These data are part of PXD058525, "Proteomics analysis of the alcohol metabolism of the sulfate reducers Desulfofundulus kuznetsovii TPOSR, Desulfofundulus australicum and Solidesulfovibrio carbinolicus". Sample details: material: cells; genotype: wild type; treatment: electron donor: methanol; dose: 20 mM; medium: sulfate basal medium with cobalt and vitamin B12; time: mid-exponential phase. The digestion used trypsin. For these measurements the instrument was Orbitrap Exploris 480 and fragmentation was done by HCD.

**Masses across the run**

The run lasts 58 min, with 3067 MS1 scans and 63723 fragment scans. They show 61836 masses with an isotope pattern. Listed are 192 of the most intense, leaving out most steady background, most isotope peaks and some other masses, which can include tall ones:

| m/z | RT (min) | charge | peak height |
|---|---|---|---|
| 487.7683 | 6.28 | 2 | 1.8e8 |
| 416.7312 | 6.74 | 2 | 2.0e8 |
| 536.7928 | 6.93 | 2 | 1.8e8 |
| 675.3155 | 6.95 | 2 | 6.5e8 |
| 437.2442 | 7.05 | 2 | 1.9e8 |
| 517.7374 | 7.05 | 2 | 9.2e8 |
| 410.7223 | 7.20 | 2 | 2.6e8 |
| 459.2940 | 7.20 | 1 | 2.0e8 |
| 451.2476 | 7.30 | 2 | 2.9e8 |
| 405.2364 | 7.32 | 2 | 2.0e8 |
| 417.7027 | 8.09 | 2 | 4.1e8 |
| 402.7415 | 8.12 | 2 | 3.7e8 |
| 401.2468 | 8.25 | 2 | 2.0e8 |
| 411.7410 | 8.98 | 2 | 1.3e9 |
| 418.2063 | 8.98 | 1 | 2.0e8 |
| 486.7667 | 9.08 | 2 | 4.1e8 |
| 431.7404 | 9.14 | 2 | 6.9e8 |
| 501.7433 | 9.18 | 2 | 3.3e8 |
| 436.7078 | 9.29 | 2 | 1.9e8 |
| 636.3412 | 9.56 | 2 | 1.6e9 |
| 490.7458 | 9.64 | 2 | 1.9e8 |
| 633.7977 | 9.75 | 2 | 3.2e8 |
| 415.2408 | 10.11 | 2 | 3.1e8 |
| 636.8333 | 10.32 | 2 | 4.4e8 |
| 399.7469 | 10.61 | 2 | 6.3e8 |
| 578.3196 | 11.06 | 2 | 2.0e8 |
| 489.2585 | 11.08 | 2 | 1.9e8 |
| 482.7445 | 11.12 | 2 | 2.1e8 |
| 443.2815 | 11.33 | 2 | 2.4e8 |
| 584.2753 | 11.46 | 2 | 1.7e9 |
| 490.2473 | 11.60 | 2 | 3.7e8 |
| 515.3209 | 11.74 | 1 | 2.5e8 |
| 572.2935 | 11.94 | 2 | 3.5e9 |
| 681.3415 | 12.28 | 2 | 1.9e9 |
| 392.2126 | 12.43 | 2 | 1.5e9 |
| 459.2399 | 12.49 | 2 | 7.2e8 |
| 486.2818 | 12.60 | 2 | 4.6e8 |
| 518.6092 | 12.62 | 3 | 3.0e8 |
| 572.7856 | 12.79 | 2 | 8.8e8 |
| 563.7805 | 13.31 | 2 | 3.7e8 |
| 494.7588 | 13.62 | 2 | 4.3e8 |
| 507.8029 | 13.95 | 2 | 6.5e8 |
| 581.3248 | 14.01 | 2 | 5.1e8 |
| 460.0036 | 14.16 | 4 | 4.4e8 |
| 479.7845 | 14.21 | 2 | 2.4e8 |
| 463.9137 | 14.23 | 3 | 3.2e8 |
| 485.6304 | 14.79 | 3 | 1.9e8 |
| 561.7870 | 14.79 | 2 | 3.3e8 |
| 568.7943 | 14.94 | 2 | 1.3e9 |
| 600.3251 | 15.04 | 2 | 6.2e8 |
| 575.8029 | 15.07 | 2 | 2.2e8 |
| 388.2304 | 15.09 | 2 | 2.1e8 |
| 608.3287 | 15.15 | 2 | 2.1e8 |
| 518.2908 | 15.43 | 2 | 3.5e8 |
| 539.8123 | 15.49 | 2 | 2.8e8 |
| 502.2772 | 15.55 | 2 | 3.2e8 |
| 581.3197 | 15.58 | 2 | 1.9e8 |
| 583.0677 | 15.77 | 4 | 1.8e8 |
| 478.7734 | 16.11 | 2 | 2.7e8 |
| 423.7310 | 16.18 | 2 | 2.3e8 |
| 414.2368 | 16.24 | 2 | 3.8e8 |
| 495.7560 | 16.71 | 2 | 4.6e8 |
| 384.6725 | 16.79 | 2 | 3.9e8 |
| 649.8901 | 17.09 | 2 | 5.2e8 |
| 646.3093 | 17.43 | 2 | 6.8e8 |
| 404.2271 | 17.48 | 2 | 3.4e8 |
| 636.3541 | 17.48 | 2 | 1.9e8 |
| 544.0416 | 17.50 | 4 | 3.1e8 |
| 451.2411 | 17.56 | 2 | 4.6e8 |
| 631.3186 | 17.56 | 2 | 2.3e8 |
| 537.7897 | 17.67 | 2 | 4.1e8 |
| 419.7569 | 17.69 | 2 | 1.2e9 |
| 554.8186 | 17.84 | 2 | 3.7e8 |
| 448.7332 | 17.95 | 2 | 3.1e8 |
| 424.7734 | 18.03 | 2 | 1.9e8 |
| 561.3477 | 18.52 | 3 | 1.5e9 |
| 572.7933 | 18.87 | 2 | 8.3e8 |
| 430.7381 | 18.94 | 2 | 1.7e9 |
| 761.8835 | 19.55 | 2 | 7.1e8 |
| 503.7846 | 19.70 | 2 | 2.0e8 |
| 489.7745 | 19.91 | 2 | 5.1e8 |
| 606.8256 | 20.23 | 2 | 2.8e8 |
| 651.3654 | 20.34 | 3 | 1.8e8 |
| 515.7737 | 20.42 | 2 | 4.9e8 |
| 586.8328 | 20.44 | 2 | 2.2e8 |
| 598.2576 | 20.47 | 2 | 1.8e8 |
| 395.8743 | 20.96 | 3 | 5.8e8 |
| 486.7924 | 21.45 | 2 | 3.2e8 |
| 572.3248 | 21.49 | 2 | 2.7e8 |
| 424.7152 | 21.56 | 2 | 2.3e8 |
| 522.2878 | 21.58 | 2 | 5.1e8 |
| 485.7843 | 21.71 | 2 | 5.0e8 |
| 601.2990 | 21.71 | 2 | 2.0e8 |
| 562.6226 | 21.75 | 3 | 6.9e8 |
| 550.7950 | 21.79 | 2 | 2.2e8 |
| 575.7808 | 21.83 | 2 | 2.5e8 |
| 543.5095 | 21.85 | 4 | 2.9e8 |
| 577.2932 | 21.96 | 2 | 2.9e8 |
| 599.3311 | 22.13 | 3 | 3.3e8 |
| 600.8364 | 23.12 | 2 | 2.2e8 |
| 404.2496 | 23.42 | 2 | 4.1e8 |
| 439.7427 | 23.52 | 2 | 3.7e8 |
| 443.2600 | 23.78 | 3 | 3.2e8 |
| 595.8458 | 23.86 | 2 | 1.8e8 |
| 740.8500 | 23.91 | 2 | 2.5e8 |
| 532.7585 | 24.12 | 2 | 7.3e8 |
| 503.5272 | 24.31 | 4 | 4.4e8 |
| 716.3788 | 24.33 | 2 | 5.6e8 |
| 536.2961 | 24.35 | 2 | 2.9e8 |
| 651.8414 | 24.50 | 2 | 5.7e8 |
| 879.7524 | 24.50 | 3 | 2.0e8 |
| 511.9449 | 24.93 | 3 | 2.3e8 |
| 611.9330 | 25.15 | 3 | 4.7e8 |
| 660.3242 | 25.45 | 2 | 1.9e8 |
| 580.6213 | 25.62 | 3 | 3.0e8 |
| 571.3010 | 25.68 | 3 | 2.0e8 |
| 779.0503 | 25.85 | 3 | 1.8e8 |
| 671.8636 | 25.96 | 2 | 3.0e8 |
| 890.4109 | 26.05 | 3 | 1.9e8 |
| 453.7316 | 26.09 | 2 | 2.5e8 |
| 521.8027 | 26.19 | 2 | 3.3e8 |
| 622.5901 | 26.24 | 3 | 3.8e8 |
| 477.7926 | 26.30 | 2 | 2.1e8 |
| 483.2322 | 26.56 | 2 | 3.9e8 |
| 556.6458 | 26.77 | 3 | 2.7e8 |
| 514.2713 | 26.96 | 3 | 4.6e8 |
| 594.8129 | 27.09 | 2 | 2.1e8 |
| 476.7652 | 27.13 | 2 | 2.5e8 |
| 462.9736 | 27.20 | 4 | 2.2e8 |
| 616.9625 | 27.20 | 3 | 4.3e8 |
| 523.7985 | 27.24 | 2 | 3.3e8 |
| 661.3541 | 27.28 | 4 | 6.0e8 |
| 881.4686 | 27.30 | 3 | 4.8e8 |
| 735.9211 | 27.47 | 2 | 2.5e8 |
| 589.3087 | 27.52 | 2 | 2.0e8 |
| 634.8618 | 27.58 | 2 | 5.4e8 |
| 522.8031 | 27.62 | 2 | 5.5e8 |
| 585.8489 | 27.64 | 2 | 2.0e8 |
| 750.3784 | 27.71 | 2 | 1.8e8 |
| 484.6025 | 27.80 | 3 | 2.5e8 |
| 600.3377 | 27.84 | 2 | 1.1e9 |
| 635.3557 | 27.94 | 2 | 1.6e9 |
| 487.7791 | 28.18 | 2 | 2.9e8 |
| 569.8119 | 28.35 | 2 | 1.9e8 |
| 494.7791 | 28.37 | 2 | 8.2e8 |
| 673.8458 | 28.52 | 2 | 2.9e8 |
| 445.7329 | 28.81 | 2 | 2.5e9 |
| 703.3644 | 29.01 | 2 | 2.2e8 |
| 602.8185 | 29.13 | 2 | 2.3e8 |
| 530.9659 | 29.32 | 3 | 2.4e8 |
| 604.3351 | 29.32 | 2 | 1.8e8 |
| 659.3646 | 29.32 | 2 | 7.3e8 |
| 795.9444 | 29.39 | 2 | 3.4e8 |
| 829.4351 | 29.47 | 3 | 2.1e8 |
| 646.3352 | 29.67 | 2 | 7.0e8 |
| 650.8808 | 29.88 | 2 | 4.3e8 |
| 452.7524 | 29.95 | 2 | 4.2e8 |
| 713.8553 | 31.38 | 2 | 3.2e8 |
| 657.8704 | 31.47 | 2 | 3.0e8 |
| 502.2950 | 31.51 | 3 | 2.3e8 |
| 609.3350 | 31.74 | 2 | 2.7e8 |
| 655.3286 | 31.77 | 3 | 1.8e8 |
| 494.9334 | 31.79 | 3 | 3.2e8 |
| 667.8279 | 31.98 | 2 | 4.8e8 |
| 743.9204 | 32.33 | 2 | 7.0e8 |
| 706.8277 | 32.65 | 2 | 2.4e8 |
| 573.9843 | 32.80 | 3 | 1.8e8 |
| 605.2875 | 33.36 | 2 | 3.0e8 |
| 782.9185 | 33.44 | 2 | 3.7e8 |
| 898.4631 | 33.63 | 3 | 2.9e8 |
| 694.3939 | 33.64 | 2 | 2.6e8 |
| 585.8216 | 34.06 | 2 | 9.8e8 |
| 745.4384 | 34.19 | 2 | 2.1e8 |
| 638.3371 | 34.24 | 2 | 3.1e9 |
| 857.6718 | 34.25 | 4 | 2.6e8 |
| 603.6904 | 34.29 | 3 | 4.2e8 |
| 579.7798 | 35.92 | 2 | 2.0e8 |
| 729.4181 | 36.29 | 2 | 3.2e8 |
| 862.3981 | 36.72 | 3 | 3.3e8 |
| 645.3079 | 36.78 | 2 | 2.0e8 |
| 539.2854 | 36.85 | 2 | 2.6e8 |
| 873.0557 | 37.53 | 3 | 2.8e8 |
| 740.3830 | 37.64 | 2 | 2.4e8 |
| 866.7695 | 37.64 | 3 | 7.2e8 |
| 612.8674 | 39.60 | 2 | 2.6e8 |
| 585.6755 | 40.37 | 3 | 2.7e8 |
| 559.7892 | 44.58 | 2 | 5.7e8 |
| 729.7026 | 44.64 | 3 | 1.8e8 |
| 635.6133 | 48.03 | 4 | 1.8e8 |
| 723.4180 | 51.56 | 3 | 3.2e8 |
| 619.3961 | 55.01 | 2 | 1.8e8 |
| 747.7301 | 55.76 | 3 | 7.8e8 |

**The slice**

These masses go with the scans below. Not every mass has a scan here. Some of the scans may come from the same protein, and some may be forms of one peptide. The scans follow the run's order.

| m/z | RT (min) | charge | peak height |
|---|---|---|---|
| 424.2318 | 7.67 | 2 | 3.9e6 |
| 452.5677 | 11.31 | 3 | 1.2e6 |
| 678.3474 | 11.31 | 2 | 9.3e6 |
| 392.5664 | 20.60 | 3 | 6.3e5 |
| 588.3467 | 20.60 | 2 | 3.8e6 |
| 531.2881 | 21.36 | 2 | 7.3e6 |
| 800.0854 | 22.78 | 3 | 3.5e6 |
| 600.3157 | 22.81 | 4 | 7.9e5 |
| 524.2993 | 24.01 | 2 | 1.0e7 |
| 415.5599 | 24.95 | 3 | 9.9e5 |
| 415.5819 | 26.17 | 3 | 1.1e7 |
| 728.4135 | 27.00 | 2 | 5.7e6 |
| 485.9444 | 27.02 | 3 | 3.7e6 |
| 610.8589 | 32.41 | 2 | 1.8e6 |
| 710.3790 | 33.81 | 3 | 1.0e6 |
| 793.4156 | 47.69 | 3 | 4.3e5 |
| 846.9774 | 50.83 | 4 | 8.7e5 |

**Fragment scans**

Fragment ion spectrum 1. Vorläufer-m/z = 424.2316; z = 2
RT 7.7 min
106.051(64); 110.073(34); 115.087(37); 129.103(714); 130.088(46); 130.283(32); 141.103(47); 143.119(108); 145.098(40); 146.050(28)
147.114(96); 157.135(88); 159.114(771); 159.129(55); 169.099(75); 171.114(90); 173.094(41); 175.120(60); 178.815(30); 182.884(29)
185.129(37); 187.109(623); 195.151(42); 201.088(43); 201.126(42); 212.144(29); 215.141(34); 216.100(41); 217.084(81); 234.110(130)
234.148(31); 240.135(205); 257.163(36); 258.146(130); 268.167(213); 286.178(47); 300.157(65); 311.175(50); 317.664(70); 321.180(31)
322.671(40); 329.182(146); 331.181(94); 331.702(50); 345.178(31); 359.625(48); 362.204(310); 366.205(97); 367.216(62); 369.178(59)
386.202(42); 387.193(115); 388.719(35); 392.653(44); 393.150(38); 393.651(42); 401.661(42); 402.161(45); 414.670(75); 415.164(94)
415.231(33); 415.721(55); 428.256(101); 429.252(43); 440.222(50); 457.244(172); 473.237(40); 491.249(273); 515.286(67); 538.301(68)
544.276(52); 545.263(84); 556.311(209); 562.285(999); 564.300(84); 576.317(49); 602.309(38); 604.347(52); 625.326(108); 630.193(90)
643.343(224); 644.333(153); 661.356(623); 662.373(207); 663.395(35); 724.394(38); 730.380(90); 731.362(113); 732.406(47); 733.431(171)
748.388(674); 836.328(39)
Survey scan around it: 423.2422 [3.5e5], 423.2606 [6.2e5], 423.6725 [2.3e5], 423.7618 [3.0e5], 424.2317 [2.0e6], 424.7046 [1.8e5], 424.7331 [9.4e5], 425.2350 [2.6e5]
Assignment: VSVAEKQS (very high)
Source protein: NADH:ubiquinone oxidoreductase 30kDa subunit domain-containing protein (C3Y92_19020, A0A4P6HPJ4, Solidesulfovibrio carbinolicus)
Peaks accounted for:
106.05	y1
234.11	y2
362.20	y3
491.25	y4
562.29	y5
661.36	y6
331.18	y6++
748.39	y7
187.11	b2
286.18	b3
216.10	y2-H2O
217.08	y2-NH3
345.18	y3-NH3
473.24	y4-H2O
544.28	y5-H2O
545.26	y5-NH3
643.34	y6-H2O
644.33	y6-NH3
322.67	y6-NH3++
730.38	y7-H2O
731.36	y7-NH3
169.10	b2-H2O
268.17	b3-H2O
159.11	a2
415.23	prec-H2O++
415.72	prec-NH3++
143.12	int. VA-CO
171.11	int. VA
173.09	int. AE-CO
201.09	int. AE
240.14	int. EK-H2O
257.16	int. KQ
258.15	int. EK
300.16	int. VAE
311.18	int. AEK-H2O
329.18	int. AEK
387.19	int. SVAE
428.26	int. VAEK
457.24	int. AEKQ

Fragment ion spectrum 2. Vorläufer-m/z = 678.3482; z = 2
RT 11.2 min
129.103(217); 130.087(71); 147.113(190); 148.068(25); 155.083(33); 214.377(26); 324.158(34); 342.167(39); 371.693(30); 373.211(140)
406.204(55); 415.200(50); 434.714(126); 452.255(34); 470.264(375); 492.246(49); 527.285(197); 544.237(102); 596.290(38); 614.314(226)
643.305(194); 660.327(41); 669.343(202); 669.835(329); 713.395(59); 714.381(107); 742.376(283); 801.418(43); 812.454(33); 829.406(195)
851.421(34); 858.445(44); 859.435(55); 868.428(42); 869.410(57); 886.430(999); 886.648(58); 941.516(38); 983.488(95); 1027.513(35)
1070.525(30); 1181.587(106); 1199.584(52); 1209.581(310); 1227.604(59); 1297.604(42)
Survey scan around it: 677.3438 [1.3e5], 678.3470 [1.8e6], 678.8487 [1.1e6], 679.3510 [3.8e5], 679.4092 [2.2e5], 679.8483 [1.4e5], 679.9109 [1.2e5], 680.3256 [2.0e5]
Assignment: REEEVVSGPPEK (very high)
Source protein: Glycine--tRNA ligase beta subunit (glyS, A0A4P6HJZ1, Solidesulfovibrio carbinolicus)
Peaks accounted for:
147.11	y1
373.21	y3
470.26	y4
527.29	y5
614.31	y6
713.40	y7
812.45	y8
1070.53	y10
1199.58	y11
415.20	b3
544.24	b4
643.31	b5
742.38	b6
371.69	b6++
829.41	b7
886.43	b8
983.49	b9
492.25	b9++
1209.58	b11
129.10	y1-H2O
130.09	y1-NH3
452.26	y4-H2O
1181.59	y11-H2O
406.20	b7-H2O++
868.43	b8-H2O
869.41	b8-NH3
434.71	b8-H2O++
596.29	b11-H2O++
714.38	a6
801.42	a7
669.34	prec-H2O++
669.84	prec-NH3++
155.08	int. GP
324.16	int. PPE

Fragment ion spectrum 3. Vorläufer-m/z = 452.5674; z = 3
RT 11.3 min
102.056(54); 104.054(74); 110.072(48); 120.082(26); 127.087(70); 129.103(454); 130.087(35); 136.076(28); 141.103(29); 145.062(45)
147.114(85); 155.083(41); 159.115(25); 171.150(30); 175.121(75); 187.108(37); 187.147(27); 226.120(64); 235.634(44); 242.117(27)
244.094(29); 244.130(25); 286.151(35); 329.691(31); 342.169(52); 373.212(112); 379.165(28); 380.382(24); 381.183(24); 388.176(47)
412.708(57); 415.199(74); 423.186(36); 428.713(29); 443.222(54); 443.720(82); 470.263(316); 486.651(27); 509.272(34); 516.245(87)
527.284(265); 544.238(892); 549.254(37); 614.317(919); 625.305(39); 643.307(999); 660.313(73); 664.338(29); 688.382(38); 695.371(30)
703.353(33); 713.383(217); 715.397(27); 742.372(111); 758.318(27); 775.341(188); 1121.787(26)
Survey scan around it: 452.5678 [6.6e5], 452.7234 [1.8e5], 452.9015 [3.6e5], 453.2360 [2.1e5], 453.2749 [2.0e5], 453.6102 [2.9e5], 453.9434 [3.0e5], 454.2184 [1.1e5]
Same neutral mass as scan 2, at another charge and at about the same time. The peaks in common include that scan's b5, b6, y1, y3, y4, y5, y6 and y7.
Assignment: REEEVVSGPPEK (very high)
Source protein: Glycine--tRNA ligase beta subunit (glyS, A0A4P6HJZ1, Solidesulfovibrio carbinolicus)
Peaks accounted for:
147.11	y1
373.21	y3
187.11	y3++
470.26	y4
235.63	y4++
527.28	y5
614.32	y6
713.38	y7
286.15	b2
415.20	b3
544.24	b4
643.31	b5
742.37	b6
443.72	b8++
129.10	y1-H2O
130.09	y1-NH3
509.27	y5-H2O
695.37	y7-H2O
625.31	b5-H2O
516.25	a4
127.09	int. GP-CO
145.06	int. SG
155.08	int. GP
226.12	int. VSG-H2O
244.13	int. VSG
102.06	immonium E

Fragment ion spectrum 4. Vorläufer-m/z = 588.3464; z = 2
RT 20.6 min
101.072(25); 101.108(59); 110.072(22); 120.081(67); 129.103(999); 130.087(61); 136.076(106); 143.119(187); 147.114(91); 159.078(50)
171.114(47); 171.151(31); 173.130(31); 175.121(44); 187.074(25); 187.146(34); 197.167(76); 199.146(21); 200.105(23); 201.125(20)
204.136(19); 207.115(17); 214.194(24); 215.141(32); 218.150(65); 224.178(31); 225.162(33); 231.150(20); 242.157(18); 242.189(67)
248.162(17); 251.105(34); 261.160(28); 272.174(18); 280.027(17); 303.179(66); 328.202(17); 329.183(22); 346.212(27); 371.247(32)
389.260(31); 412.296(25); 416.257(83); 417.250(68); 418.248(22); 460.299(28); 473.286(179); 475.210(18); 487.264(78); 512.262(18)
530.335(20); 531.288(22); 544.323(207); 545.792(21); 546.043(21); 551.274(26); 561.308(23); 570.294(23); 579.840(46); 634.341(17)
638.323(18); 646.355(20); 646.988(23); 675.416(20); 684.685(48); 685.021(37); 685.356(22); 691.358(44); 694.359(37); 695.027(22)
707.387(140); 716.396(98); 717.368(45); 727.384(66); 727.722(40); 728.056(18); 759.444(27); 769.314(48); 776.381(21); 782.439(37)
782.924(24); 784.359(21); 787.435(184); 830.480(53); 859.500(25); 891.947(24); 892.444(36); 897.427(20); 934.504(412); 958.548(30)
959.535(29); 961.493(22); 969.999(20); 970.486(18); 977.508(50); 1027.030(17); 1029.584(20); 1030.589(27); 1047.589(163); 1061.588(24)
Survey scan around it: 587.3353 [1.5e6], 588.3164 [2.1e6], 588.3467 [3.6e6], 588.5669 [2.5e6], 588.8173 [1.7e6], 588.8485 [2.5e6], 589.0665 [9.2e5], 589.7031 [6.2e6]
Assignment: KLFAEGLAQAK (very high)
Source protein: Glycine--tRNA ligase beta subunit (glyS, A0A4P6HJZ1, Solidesulfovibrio carbinolicus)
Peaks accounted for:
147.11	y1
218.15	y2
346.21	y3
417.25	y4
530.34	y5
716.40	y7
787.44	y8
934.50	y9
1047.59	y10
242.19	b2
389.26	b3
460.30	b4
646.36	b6
759.44	b7
830.48	b8
958.55	b9
1029.58	b10
129.10	y1-H2O
130.09	y1-NH3
201.13	y2-NH3
328.20	y3-H2O
329.18	y3-NH3
224.18	b2-H2O
225.16	b2-NH3
371.25	b3-H2O
101.11	a1
214.19	a2
579.84	prec-NH3++
101.07	immonium Q
120.08	immonium F

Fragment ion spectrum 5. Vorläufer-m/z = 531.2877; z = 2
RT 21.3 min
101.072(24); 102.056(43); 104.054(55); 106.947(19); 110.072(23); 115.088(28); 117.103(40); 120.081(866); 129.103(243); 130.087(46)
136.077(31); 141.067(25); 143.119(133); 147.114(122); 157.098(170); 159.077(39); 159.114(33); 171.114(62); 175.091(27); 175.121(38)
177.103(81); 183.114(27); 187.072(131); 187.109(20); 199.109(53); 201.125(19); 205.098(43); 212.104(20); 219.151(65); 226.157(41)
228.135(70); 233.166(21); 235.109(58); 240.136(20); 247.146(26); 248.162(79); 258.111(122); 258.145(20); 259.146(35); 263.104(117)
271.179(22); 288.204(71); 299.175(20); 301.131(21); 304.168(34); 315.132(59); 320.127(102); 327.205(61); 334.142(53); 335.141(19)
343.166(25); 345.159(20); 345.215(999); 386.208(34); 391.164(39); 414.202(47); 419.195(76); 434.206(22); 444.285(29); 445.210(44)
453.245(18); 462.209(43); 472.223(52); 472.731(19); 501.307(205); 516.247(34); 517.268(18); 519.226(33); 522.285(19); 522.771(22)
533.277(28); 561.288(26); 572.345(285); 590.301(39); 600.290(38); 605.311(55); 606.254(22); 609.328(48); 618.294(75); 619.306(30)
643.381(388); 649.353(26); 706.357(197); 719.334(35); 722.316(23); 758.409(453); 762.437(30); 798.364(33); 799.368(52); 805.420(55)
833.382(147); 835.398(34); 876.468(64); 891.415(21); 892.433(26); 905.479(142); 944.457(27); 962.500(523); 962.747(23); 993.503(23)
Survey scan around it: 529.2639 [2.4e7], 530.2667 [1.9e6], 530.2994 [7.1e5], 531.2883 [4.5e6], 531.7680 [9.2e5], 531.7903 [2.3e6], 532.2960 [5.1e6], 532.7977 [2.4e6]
Assignment: VGFDAAGVPTK (very high)
Source protein: Glycine--tRNA ligase beta subunit (glyS, A0A4P6HJZ1, Solidesulfovibrio carbinolicus)
Peaks accounted for:
147.11	y1
248.16	y2
345.22	y3
444.29	y4
501.31	y5
572.35	y6
643.38	y7
758.41	y8
905.48	y9
453.25	y9++
962.50	y10
157.10	b2
304.17	b3
419.20	b4
618.29	b7
130.09	y1-NH3
327.21	y3-H2O
472.22	b5-H2O
129.10	a2
590.30	a7
522.29	prec-H2O++
522.77	prec-NH3++
159.08	int. DA-CO
171.11	int. PT-CO
177.10	int. GF-CO
187.07	int. DA
199.11	int. PT
205.10	int. GF
228.14	int. AGV
235.11	int. FD-CO
258.11	int. DAA
263.10	int. FD
299.18	int. AAGV
315.13	int. DAAG
320.13	int. GFD
334.14	int. FDA
391.16	int. GFDA
120.08	immonium F

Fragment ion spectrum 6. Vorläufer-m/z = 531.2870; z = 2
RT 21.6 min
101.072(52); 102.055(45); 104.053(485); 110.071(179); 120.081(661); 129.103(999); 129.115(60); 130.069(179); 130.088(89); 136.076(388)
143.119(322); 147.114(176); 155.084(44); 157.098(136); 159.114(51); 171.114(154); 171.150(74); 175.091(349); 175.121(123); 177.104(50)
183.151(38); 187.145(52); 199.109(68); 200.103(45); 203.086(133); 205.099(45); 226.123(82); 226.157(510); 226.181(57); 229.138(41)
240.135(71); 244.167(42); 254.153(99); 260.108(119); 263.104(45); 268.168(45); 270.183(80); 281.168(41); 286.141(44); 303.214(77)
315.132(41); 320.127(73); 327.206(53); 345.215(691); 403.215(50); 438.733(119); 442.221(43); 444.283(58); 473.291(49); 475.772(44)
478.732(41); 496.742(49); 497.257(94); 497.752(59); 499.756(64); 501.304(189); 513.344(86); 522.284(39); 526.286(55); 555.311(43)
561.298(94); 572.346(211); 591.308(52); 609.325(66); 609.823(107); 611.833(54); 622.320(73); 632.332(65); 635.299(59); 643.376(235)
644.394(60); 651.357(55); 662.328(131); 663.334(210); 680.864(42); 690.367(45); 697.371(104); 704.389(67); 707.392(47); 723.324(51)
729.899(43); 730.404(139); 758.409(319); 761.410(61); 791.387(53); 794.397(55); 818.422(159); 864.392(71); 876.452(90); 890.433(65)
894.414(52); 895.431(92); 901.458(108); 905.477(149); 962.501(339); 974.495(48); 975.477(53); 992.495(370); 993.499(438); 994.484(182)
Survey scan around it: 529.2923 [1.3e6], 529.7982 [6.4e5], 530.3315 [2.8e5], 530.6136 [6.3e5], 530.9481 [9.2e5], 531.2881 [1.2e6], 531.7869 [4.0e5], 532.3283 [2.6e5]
Same precursor as scan 5 and at about the same time. Recurring here: scan 5's y3, y4, y5, y6, y7, y8, y9 and y10.
Assignment: VGFDAAGVPTK (very high)
Source protein: Glycine--tRNA ligase beta subunit (glyS, A0A4P6HJZ1, Solidesulfovibrio carbinolicus)
Peaks accounted for:
147.11	y1
345.22	y3
444.28	y4
501.30	y5
572.35	y6
643.38	y7
758.41	y8
905.48	y9
962.50	y10
157.10	b2
130.09	y1-NH3
327.21	y3-H2O
555.31	y6-NH3
129.10	a2
522.28	prec-H2O++
200.10	int. AAG
254.15	int. GVP
315.13	int. DAAG
320.13	int. GFD
120.08	immonium F

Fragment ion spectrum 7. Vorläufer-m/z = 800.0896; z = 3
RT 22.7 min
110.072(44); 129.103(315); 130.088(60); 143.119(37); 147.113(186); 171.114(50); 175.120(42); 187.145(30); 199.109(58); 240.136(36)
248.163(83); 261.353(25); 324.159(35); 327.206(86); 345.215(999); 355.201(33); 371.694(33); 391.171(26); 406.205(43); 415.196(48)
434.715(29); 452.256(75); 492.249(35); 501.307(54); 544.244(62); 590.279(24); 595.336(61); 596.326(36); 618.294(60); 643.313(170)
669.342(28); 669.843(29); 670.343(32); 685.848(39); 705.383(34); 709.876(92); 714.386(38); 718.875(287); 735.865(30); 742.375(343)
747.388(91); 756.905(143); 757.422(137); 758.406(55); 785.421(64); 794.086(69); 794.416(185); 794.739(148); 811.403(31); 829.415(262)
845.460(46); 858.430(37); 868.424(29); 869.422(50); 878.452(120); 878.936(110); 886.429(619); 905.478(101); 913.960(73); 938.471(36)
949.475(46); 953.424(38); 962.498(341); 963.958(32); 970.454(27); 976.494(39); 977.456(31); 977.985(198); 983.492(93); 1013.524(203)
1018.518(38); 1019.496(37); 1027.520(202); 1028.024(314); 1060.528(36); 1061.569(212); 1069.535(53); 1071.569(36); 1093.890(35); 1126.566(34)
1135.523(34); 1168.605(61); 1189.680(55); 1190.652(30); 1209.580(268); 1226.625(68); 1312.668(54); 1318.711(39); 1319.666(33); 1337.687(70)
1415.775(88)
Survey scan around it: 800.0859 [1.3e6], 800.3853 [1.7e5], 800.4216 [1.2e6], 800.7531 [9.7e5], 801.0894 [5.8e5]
Compared with scan 2, this peptide measures about 1042.57 Da heavier. The peaks in common include scan 2's b6, b6++, b7, b8, b9, b9++, b11 and y1. Shifted by that mass: that scan's y3 to 1415.78 (y14 here).
Assignment: REEEVVSGPPEKVGFDAAGVPTK (very high)
Source protein: Glycine--tRNA ligase beta subunit (glyS, A0A4P6HJZ1, Solidesulfovibrio carbinolicus)
Peaks accounted for:
147.11	y1
248.16	y2
345.22	y3
501.31	y5
758.41	y8
905.48	y9
962.50	y10
1061.57	y11
1189.68	y12
595.34	y12++
1318.71	y13
1415.78	y14
756.91	y15++
785.42	y16++
415.20	b3
544.24	b4
643.31	b5
742.38	b6
371.69	b6++
829.42	b7
886.43	b8
983.49	b9
492.25	b9++
1209.58	b11
1337.69	b12
669.34	b12++
718.88	b13++
747.39	b14++
878.45	b16++
913.96	b17++
949.48	b18++
977.99	b19++
1027.52	b20++
1126.57	b22++
129.10	y1-H2O
130.09	y1-NH3
327.21	y3-H2O
811.40	b7-H2O
406.21	b7-H2O++
868.42	b8-H2O
434.72	b8-H2O++
1319.67	b12-H2O
709.88	b13-H2O++
869.42	b16-H2O++
1018.52	b20-H2O++
714.39	a6
794.09	prec-H2O+++
794.42	prec-NH3+++
171.11	int. PT-CO
199.11	int. PT
324.16	int. PPE
355.20	int. PEK
452.26	int. PPEK
669.84	b12++ iso1
670.34	b12++ iso2
1028.02	b20++ iso1

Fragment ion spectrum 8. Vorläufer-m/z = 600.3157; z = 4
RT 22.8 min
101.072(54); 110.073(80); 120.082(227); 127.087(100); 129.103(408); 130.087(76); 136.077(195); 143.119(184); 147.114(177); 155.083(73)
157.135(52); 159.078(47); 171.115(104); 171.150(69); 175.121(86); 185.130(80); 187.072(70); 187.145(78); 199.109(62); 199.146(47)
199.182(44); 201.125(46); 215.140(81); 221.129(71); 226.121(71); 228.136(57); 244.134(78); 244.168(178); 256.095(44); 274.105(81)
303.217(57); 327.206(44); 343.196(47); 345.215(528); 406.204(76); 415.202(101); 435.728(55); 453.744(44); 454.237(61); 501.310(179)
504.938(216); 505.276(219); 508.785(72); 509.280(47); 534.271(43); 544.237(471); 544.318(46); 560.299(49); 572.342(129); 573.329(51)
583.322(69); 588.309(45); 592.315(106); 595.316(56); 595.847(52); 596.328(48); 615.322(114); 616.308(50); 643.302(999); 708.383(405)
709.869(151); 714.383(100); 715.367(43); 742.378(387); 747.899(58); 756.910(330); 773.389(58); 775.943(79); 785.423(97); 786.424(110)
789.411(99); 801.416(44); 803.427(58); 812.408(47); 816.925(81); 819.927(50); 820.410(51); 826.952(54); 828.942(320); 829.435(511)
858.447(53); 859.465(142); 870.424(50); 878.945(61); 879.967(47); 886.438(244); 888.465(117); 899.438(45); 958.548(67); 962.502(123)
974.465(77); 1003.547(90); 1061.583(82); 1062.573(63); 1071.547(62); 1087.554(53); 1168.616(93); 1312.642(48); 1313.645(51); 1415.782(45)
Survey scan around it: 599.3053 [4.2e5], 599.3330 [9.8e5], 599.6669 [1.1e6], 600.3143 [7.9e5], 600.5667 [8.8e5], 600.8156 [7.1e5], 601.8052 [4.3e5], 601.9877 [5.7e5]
Same neutral mass as scan 7, at another charge and at about the same time. Recurring here: scan 7's y1, y3, y5, y10, y11, y14, y15++ and y16++.
Assignment: REEEVVSGPPEKVGFDAAGVPTK (very high)
Source protein: Glycine--tRNA ligase beta subunit (glyS, A0A4P6HJZ1, Solidesulfovibrio carbinolicus)
Peaks accounted for:
147.11	y1
345.22	y3
501.31	y5
572.34	y6
962.50	y10
1061.58	y11
1415.78	y14
708.38	y14++
756.91	y15++
504.94	y15+++
785.42	y16++
828.94	y17++
544.24	b4
643.30	b5
742.38	b6
415.20	b7++
886.44	b8
129.10	y1-H2O
130.09	y1-NH3
327.21	y3-H2O
888.47	y9-NH3
747.90	y15-H2O++
819.93	y17-H2O++
820.41	y17-NH3++
406.20	b7-H2O++
709.87	b13-H2O++
812.41	b15-NH3++
714.38	a6
127.09	int. GP-CO
155.08	int. GP
159.08	int. DA-CO
171.12	int. PT-CO
171.15	int. VV-CO
187.07	int. DA
199.11	int. PT
199.15	int. VV
228.14	int. AGV
120.08	immonium F
505.28	y15+++ iso1

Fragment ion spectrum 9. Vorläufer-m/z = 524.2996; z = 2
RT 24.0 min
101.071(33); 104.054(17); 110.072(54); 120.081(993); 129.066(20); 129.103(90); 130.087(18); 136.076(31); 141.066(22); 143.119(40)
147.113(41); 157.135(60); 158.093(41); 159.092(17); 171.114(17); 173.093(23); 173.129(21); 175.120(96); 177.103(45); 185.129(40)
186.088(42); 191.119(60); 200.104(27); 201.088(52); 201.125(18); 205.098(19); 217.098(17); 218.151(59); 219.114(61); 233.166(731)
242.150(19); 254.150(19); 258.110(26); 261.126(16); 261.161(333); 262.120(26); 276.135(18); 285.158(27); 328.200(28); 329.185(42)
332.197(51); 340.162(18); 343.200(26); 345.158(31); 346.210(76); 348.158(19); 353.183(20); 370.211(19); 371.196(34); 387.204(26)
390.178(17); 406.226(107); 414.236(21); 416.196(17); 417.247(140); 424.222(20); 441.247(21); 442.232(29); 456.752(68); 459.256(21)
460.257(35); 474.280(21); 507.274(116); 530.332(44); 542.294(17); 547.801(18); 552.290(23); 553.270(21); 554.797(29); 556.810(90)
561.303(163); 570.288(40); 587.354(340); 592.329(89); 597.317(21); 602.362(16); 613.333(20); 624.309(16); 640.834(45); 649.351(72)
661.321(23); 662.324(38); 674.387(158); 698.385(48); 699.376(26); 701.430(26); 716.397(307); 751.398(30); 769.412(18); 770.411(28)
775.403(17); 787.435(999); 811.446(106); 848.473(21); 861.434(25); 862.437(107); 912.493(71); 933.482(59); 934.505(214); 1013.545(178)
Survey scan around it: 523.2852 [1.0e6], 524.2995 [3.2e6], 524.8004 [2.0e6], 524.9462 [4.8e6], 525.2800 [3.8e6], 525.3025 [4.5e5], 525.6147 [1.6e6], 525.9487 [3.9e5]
Against scan 4, the neutral mass is about 128.09 Da lighter. Recurring here: scan 4's y1, y2, y3, y4, y5, y7, y8 and y9. Shifted by that mass: scan 4's b3 to 261.16 (b2 here), b4 to 332.20 (b3 here).
Assignment: LFAEGLAQAK (very high)
Source protein: Glycine--tRNA ligase beta subunit (glyS, A0A4P6HJZ1, Solidesulfovibrio carbinolicus)
Peaks accounted for:
147.11	y1
218.15	y2
346.21	y3
417.25	y4
530.33	y5
587.35	y6
716.40	y7
787.44	y8
934.51	y9
261.16	b2
332.20	b3
129.10	y1-H2O
130.09	y1-NH3
201.13	y2-NH3
328.20	y3-H2O
329.19	y3-NH3
698.39	y7-H2O
699.38	y7-NH3
770.41	y8-NH3
613.33	b6-H2O
233.17	a2
143.12	int. GL-CO
157.14	int. LA-CO
171.11	int. GL
173.09	int. AE-CO
185.13	int. LA
191.12	int. FA-CO
200.10	int. AQ
201.09	int. AE
219.11	int. FA
242.15	int. GLA
258.11	int. AEG
348.16	int. FAE
370.21	int. GLAQ
371.20	int. AEGL
101.07	immonium Q
120.08	immonium F
Probable co-eluting peptide: AGFNAVTTHITAVDR, charge 3, m/z 524.95; its peaks: b2 129.07, y1 175.12, b3 276.14, b4 390.18, y4 460.26, y5 561.30, y6 674.39, y7 811.45, y8 912.49, y9 1013.55

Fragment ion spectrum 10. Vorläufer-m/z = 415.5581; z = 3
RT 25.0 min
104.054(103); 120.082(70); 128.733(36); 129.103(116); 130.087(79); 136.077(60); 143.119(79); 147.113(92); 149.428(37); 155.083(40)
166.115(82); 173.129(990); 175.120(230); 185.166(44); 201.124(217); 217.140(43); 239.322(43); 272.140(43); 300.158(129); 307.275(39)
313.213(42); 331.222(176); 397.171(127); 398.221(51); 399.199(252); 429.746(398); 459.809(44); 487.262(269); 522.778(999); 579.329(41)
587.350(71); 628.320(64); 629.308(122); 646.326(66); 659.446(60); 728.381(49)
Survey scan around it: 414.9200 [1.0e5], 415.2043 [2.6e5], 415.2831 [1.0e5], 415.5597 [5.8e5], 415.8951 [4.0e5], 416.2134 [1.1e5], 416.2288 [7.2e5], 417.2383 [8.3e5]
Assignment: SLADLVAEDRR (very high)
Source protein: Rrf2 family transcriptional regulator (C3Y92_00770, A0A4P6HL96, Solidesulfovibrio carbinolicus)
Peaks accounted for:
175.12	y1
331.22	y2
166.12	y2++
646.33	y5
429.75	y7++
487.26	y8++
522.78	y9++
201.12	b2
313.21	y2-H2O
628.32	y5-H2O
629.31	y5-NH3
728.38	y6-NH3
173.13	a2
300.16	int. LAD

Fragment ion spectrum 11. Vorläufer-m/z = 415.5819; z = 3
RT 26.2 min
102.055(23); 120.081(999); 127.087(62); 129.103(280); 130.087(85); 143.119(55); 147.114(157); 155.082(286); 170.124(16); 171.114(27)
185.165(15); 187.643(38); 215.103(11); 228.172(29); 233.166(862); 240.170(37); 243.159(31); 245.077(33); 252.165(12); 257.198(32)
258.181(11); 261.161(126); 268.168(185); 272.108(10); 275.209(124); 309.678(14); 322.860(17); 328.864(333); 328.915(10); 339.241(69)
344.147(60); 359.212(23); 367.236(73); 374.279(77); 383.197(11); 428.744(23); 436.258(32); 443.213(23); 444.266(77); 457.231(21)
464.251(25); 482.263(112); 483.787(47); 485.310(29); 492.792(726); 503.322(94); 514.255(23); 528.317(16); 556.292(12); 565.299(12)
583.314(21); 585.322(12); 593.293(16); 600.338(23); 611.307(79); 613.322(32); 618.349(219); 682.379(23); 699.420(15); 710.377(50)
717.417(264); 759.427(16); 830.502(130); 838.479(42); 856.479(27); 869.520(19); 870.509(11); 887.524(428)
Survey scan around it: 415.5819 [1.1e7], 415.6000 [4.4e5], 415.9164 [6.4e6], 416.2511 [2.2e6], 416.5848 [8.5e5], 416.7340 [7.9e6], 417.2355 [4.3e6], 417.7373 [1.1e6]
Assignment: FLPGLVDEVKK (very high)
Source protein: Glycine--tRNA ligase beta subunit (glyS, A0A4P6HJZ1, Solidesulfovibrio carbinolicus)
Peaks accounted for:
147.11	y1
275.21	y2
374.28	y3
187.64	y3++
503.32	y4
252.17	y4++
618.35	y5
309.68	y5++
717.42	y6
359.21	y6++
830.50	y7
887.52	y8
444.27	y8++
492.79	y9++
328.86	y9+++
261.16	b2
528.32	b5
129.10	y1-H2O
130.09	y1-NH3
257.20	y2-H2O
258.18	y2-NH3
485.31	y4-H2O
243.16	y4-H2O++
600.34	y5-H2O
869.52	y8-H2O
483.79	y9-H2O++
233.17	a2
127.09	int. PG-CO
143.12	int. GL-CO
155.08	int. PG
171.11	int. GL
215.10	int. VD
228.17	int. VK
245.08	int. DE
268.17	int. LPG
344.15	int. VDE
367.24	int. PGLV
443.21	int. VDEV
457.23	int. LVDE
482.26	int. PGLVD
611.31	int. PGLVDE
102.06	immonium E
120.08	immonium F

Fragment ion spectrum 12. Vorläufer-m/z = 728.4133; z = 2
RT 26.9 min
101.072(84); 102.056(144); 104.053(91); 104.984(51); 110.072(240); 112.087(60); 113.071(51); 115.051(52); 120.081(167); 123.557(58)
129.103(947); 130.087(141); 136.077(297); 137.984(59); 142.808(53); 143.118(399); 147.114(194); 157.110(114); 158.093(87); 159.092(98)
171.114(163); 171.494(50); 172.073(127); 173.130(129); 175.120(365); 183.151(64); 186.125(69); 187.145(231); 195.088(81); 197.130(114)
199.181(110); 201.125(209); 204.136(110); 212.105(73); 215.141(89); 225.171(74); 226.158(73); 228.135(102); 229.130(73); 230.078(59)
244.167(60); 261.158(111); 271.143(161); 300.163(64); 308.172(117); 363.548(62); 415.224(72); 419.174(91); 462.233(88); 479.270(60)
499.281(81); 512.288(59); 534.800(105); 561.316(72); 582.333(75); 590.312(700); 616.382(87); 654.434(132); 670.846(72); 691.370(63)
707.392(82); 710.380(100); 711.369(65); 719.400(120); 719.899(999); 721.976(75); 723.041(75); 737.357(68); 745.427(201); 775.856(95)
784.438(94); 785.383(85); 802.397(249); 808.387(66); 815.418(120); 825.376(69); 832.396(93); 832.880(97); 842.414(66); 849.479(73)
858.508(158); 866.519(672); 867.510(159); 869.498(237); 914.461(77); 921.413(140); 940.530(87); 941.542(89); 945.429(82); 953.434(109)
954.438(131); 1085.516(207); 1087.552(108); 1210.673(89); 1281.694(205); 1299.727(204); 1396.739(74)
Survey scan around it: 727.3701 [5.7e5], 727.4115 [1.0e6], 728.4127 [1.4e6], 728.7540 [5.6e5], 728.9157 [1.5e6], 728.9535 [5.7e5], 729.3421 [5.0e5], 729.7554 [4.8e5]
Assignment: RLVVSVPDMAAAAR (very high)
Source protein: Glycine--tRNA ligase beta subunit (glyS, A0A4P6HJZ1, Solidesulfovibrio carbinolicus)
Peaks accounted for:
175.12	y1
590.31	y6
802.40	y8
1087.55	y11
1299.73	y13
654.43	b6
866.52	b8
499.28	b9++
534.80	b10++
1210.67	b12
1281.69	b13
157.11	y1-H2O
158.09	y1-NH3
229.13	y2-NH3
300.16	y3-NH3
849.48	b8-NH3
561.32	b11-H2O++
719.40	prec-H2O++
719.90	prec-NH3++
104.05	immonium M
112.09	immonium R-NH3

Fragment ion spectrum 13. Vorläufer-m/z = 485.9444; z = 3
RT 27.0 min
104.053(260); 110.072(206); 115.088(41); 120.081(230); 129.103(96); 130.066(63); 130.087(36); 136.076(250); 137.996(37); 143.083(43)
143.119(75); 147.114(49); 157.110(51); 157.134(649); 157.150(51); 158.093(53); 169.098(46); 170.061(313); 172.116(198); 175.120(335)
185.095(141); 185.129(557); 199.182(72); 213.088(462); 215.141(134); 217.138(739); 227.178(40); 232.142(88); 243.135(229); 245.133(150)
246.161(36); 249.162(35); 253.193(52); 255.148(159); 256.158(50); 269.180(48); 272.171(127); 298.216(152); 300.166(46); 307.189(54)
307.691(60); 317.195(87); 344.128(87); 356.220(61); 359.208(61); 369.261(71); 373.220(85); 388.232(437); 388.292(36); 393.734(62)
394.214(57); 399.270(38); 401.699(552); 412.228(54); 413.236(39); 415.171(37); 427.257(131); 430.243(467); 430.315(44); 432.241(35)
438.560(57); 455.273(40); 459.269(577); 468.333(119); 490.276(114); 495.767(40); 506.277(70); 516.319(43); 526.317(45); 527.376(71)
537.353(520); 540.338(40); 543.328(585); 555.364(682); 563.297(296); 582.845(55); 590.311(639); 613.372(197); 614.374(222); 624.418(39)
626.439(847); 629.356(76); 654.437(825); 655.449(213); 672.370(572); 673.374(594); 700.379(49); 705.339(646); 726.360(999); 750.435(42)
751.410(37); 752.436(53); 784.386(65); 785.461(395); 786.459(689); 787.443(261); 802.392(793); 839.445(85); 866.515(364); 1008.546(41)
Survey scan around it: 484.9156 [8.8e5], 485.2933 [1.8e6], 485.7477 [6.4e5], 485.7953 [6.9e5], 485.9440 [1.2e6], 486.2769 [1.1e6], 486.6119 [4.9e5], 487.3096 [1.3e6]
The same neutral mass as scan 12, in a different charge state and at about the same time. Shared peaks include scan 12's b6, b8, y1, y6 and y8.
Assignment: RLVVSVPDMAAAAR (very high)
Source protein: Glycine--tRNA ligase beta subunit (glyS, A0A4P6HJZ1, Solidesulfovibrio carbinolicus)
Peaks accounted for:
175.12	y1
317.20	y3
388.23	y4
459.27	y5
590.31	y6
705.34	y7
802.39	y8
401.70	y8++
369.26	b3
468.33	b4
555.36	b5
654.44	b6
866.52	b8
157.11	y1-H2O
158.09	y1-NH3
300.17	y3-NH3
784.39	y8-H2O
537.35	b5-H2O
269.18	b5-H2O++
490.28	b9-H2O++
626.44	a6
344.13	int. PDM
104.05	immonium M
Probable co-eluting peptide: ALLELGTPR, charge 2, m/z 485.29; its peaks: b2 185.13, y2 272.17, b3 298.22, y3 373.22, b4 427.26, y4 430.24, b5 540.34, y5 543.33, y6 672.37, y7 785.46

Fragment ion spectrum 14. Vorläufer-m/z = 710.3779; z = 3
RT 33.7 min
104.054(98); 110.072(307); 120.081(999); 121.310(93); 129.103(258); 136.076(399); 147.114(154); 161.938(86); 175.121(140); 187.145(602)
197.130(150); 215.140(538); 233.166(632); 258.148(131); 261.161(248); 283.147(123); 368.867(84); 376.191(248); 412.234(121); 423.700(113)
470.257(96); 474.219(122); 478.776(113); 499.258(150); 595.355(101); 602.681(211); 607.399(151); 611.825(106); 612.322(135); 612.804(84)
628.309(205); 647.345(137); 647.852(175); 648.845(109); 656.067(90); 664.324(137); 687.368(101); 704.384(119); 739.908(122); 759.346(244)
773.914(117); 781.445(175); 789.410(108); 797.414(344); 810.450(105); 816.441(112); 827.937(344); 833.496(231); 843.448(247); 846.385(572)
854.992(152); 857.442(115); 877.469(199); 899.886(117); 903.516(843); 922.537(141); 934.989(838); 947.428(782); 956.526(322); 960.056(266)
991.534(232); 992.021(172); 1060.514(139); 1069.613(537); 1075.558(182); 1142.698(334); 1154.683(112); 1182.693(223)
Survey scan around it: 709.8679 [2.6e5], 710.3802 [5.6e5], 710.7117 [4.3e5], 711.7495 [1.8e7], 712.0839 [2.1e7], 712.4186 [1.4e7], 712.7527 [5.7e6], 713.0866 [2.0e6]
Assignment: FLDVPREVLITSMESHQK (very high)
Source protein: Glycine--tRNA ligase beta subunit (glyS, A0A4P6HJZ1, Solidesulfovibrio carbinolicus)
Peaks accounted for:
147.11	y1
412.23	y3
499.26	y4
628.31	y5
759.35	y6
846.39	y7
423.70	y7++
947.43	y8
474.22	y8++
1060.51	y9
827.94	y14++
877.47	y15++
934.99	y16++
991.53	y17++
261.16	b2
376.19	b3
857.44	b7
956.53	b8
478.78	b8++
1069.61	b9
1182.69	b10
992.02	b17++
129.10	y1-H2O
258.15	y2-NH3
470.26	b8-NH3++
233.17	a2
704.38	prec-H2O+++
187.15	int. IT-CO
197.13	int. VP
215.14	int. IT
104.05	immonium M
110.07	immonium H
120.08	immonium F

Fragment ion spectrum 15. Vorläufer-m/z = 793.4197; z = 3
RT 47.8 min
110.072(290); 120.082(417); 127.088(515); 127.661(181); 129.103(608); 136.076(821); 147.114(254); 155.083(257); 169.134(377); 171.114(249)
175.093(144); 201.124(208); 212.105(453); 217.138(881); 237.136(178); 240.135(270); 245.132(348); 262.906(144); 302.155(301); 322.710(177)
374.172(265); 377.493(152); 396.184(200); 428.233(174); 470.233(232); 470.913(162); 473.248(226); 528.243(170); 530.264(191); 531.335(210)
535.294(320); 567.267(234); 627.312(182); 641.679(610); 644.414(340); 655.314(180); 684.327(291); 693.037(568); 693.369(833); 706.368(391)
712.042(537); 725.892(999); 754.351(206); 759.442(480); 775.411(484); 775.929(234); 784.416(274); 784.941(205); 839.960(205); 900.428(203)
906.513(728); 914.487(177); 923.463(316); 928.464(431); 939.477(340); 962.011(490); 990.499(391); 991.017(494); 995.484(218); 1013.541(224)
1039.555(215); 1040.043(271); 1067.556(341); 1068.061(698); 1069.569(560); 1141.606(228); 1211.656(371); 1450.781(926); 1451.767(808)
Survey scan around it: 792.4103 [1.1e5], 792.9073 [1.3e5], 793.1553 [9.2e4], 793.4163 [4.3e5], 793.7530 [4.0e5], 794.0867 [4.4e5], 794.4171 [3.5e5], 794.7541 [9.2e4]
Assignment: IMGPGPFEVPAAAAYFDIIRDK (very high)
Source protein: Glycine--tRNA ligase beta subunit (glyS, A0A4P6HJZ1, Solidesulfovibrio carbinolicus)
Peaks accounted for:
147.11	y1
531.34	y4
644.41	y5
322.71	y5++
759.44	y6
906.51	y7
1069.57	y8
535.29	y8++
1211.66	y10
1450.78	y13
725.89	y13++
839.96	y15++
962.01	y17++
693.04	y19+++
1067.56	y20++
712.04	y20+++
245.13	b2
302.16	b3
928.46	b9
129.10	y1-H2O
217.14	a2
127.09	int. GP-CO
155.08	int. GP
212.11	int. GPG
240.14	int. PAA
374.17	int. PFE
120.08	immonium F
136.08	immonium Y
693.37	y19+++ iso1
1068.06	y20++ iso1

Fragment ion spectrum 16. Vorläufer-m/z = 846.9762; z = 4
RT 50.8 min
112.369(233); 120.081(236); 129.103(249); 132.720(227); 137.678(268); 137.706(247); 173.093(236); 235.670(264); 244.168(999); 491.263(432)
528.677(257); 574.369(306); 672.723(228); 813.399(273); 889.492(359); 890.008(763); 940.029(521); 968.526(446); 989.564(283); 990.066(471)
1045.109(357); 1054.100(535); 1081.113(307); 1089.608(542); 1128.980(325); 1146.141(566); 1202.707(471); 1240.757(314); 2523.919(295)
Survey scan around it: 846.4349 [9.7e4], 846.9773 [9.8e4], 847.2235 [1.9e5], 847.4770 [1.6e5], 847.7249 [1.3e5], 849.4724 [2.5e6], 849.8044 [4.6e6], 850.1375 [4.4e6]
Assignment: EAGGTAVINPALLAEVTGLTEHPVVLLGRFDPK (high)
Source protein: Glycine--tRNA ligase beta subunit (glyS, A0A4P6HJZ1, Solidesulfovibrio carbinolicus)
Peaks accounted for:
244.17	y2
1240.76	y11
889.49	y16++
940.03	y17++
989.56	y18++
1054.10	y19++
1089.61	y20++
1146.14	y21++
1202.71	y22++
813.40	b9
129.10	y1-H2O
1081.11	y20-NH3++
173.09	a2
120.08	immonium F
990.07	y18++ iso1

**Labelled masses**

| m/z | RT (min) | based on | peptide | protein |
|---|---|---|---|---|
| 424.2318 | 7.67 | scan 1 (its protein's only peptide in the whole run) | VSVAEKQS | NADH:ubiquinone oxidoreductase 30kDa subunit domain-containing protein (A0A4P6HPJ4) (rests on one peptide) |
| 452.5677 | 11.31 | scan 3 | REEEVVSGPPEK | glyS |
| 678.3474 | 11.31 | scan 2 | REEEVVSGPPEK | glyS |
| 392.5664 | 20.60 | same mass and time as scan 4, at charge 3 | KLFAEGLAQAK | glyS |
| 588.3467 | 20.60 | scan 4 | KLFAEGLAQAK | glyS |
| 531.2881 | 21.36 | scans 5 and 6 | VGFDAAGVPTK | glyS |
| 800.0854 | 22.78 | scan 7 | REEEVVSGPPEKVGFDAAGVPTK | glyS |
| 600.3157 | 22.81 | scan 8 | REEEVVSGPPEKVGFDAAGVPTK | glyS |
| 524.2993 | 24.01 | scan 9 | LFAEGLAQAK | glyS |
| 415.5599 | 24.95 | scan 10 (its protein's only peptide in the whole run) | SLADLVAEDRR | Rrf2 family transcriptional regulator (A0A4P6HL96) (rests on one peptide) |
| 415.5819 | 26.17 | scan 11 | FLPGLVDEVKK | glyS |
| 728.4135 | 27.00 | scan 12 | RLVVSVPDMAAAAR | glyS |
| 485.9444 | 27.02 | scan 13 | RLVVSVPDMAAAAR | glyS |
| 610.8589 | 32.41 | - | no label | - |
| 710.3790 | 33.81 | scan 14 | FLDVPREVLITSMESHQK | glyS |
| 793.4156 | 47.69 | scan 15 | IMGPGPFEVPAAAAYFDIIRDK | glyS |
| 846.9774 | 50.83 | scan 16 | EAGGTAVINPALLAEVTGLTEHPVVLLGRFDPK | glyS |

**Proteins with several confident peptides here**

- Scans 2, 3, 4, 5, 6, 7, 8, 9, 11, 12, 13, 14, 15 and 16: 10 peptides of Glycine--tRNA ligase beta subunit (glyS, A0A4P6HJZ1, Solidesulfovibrio carbinolicus). These scans cover residues 17-37, 51-87, 189-210 and 234-284 of its 697 residues.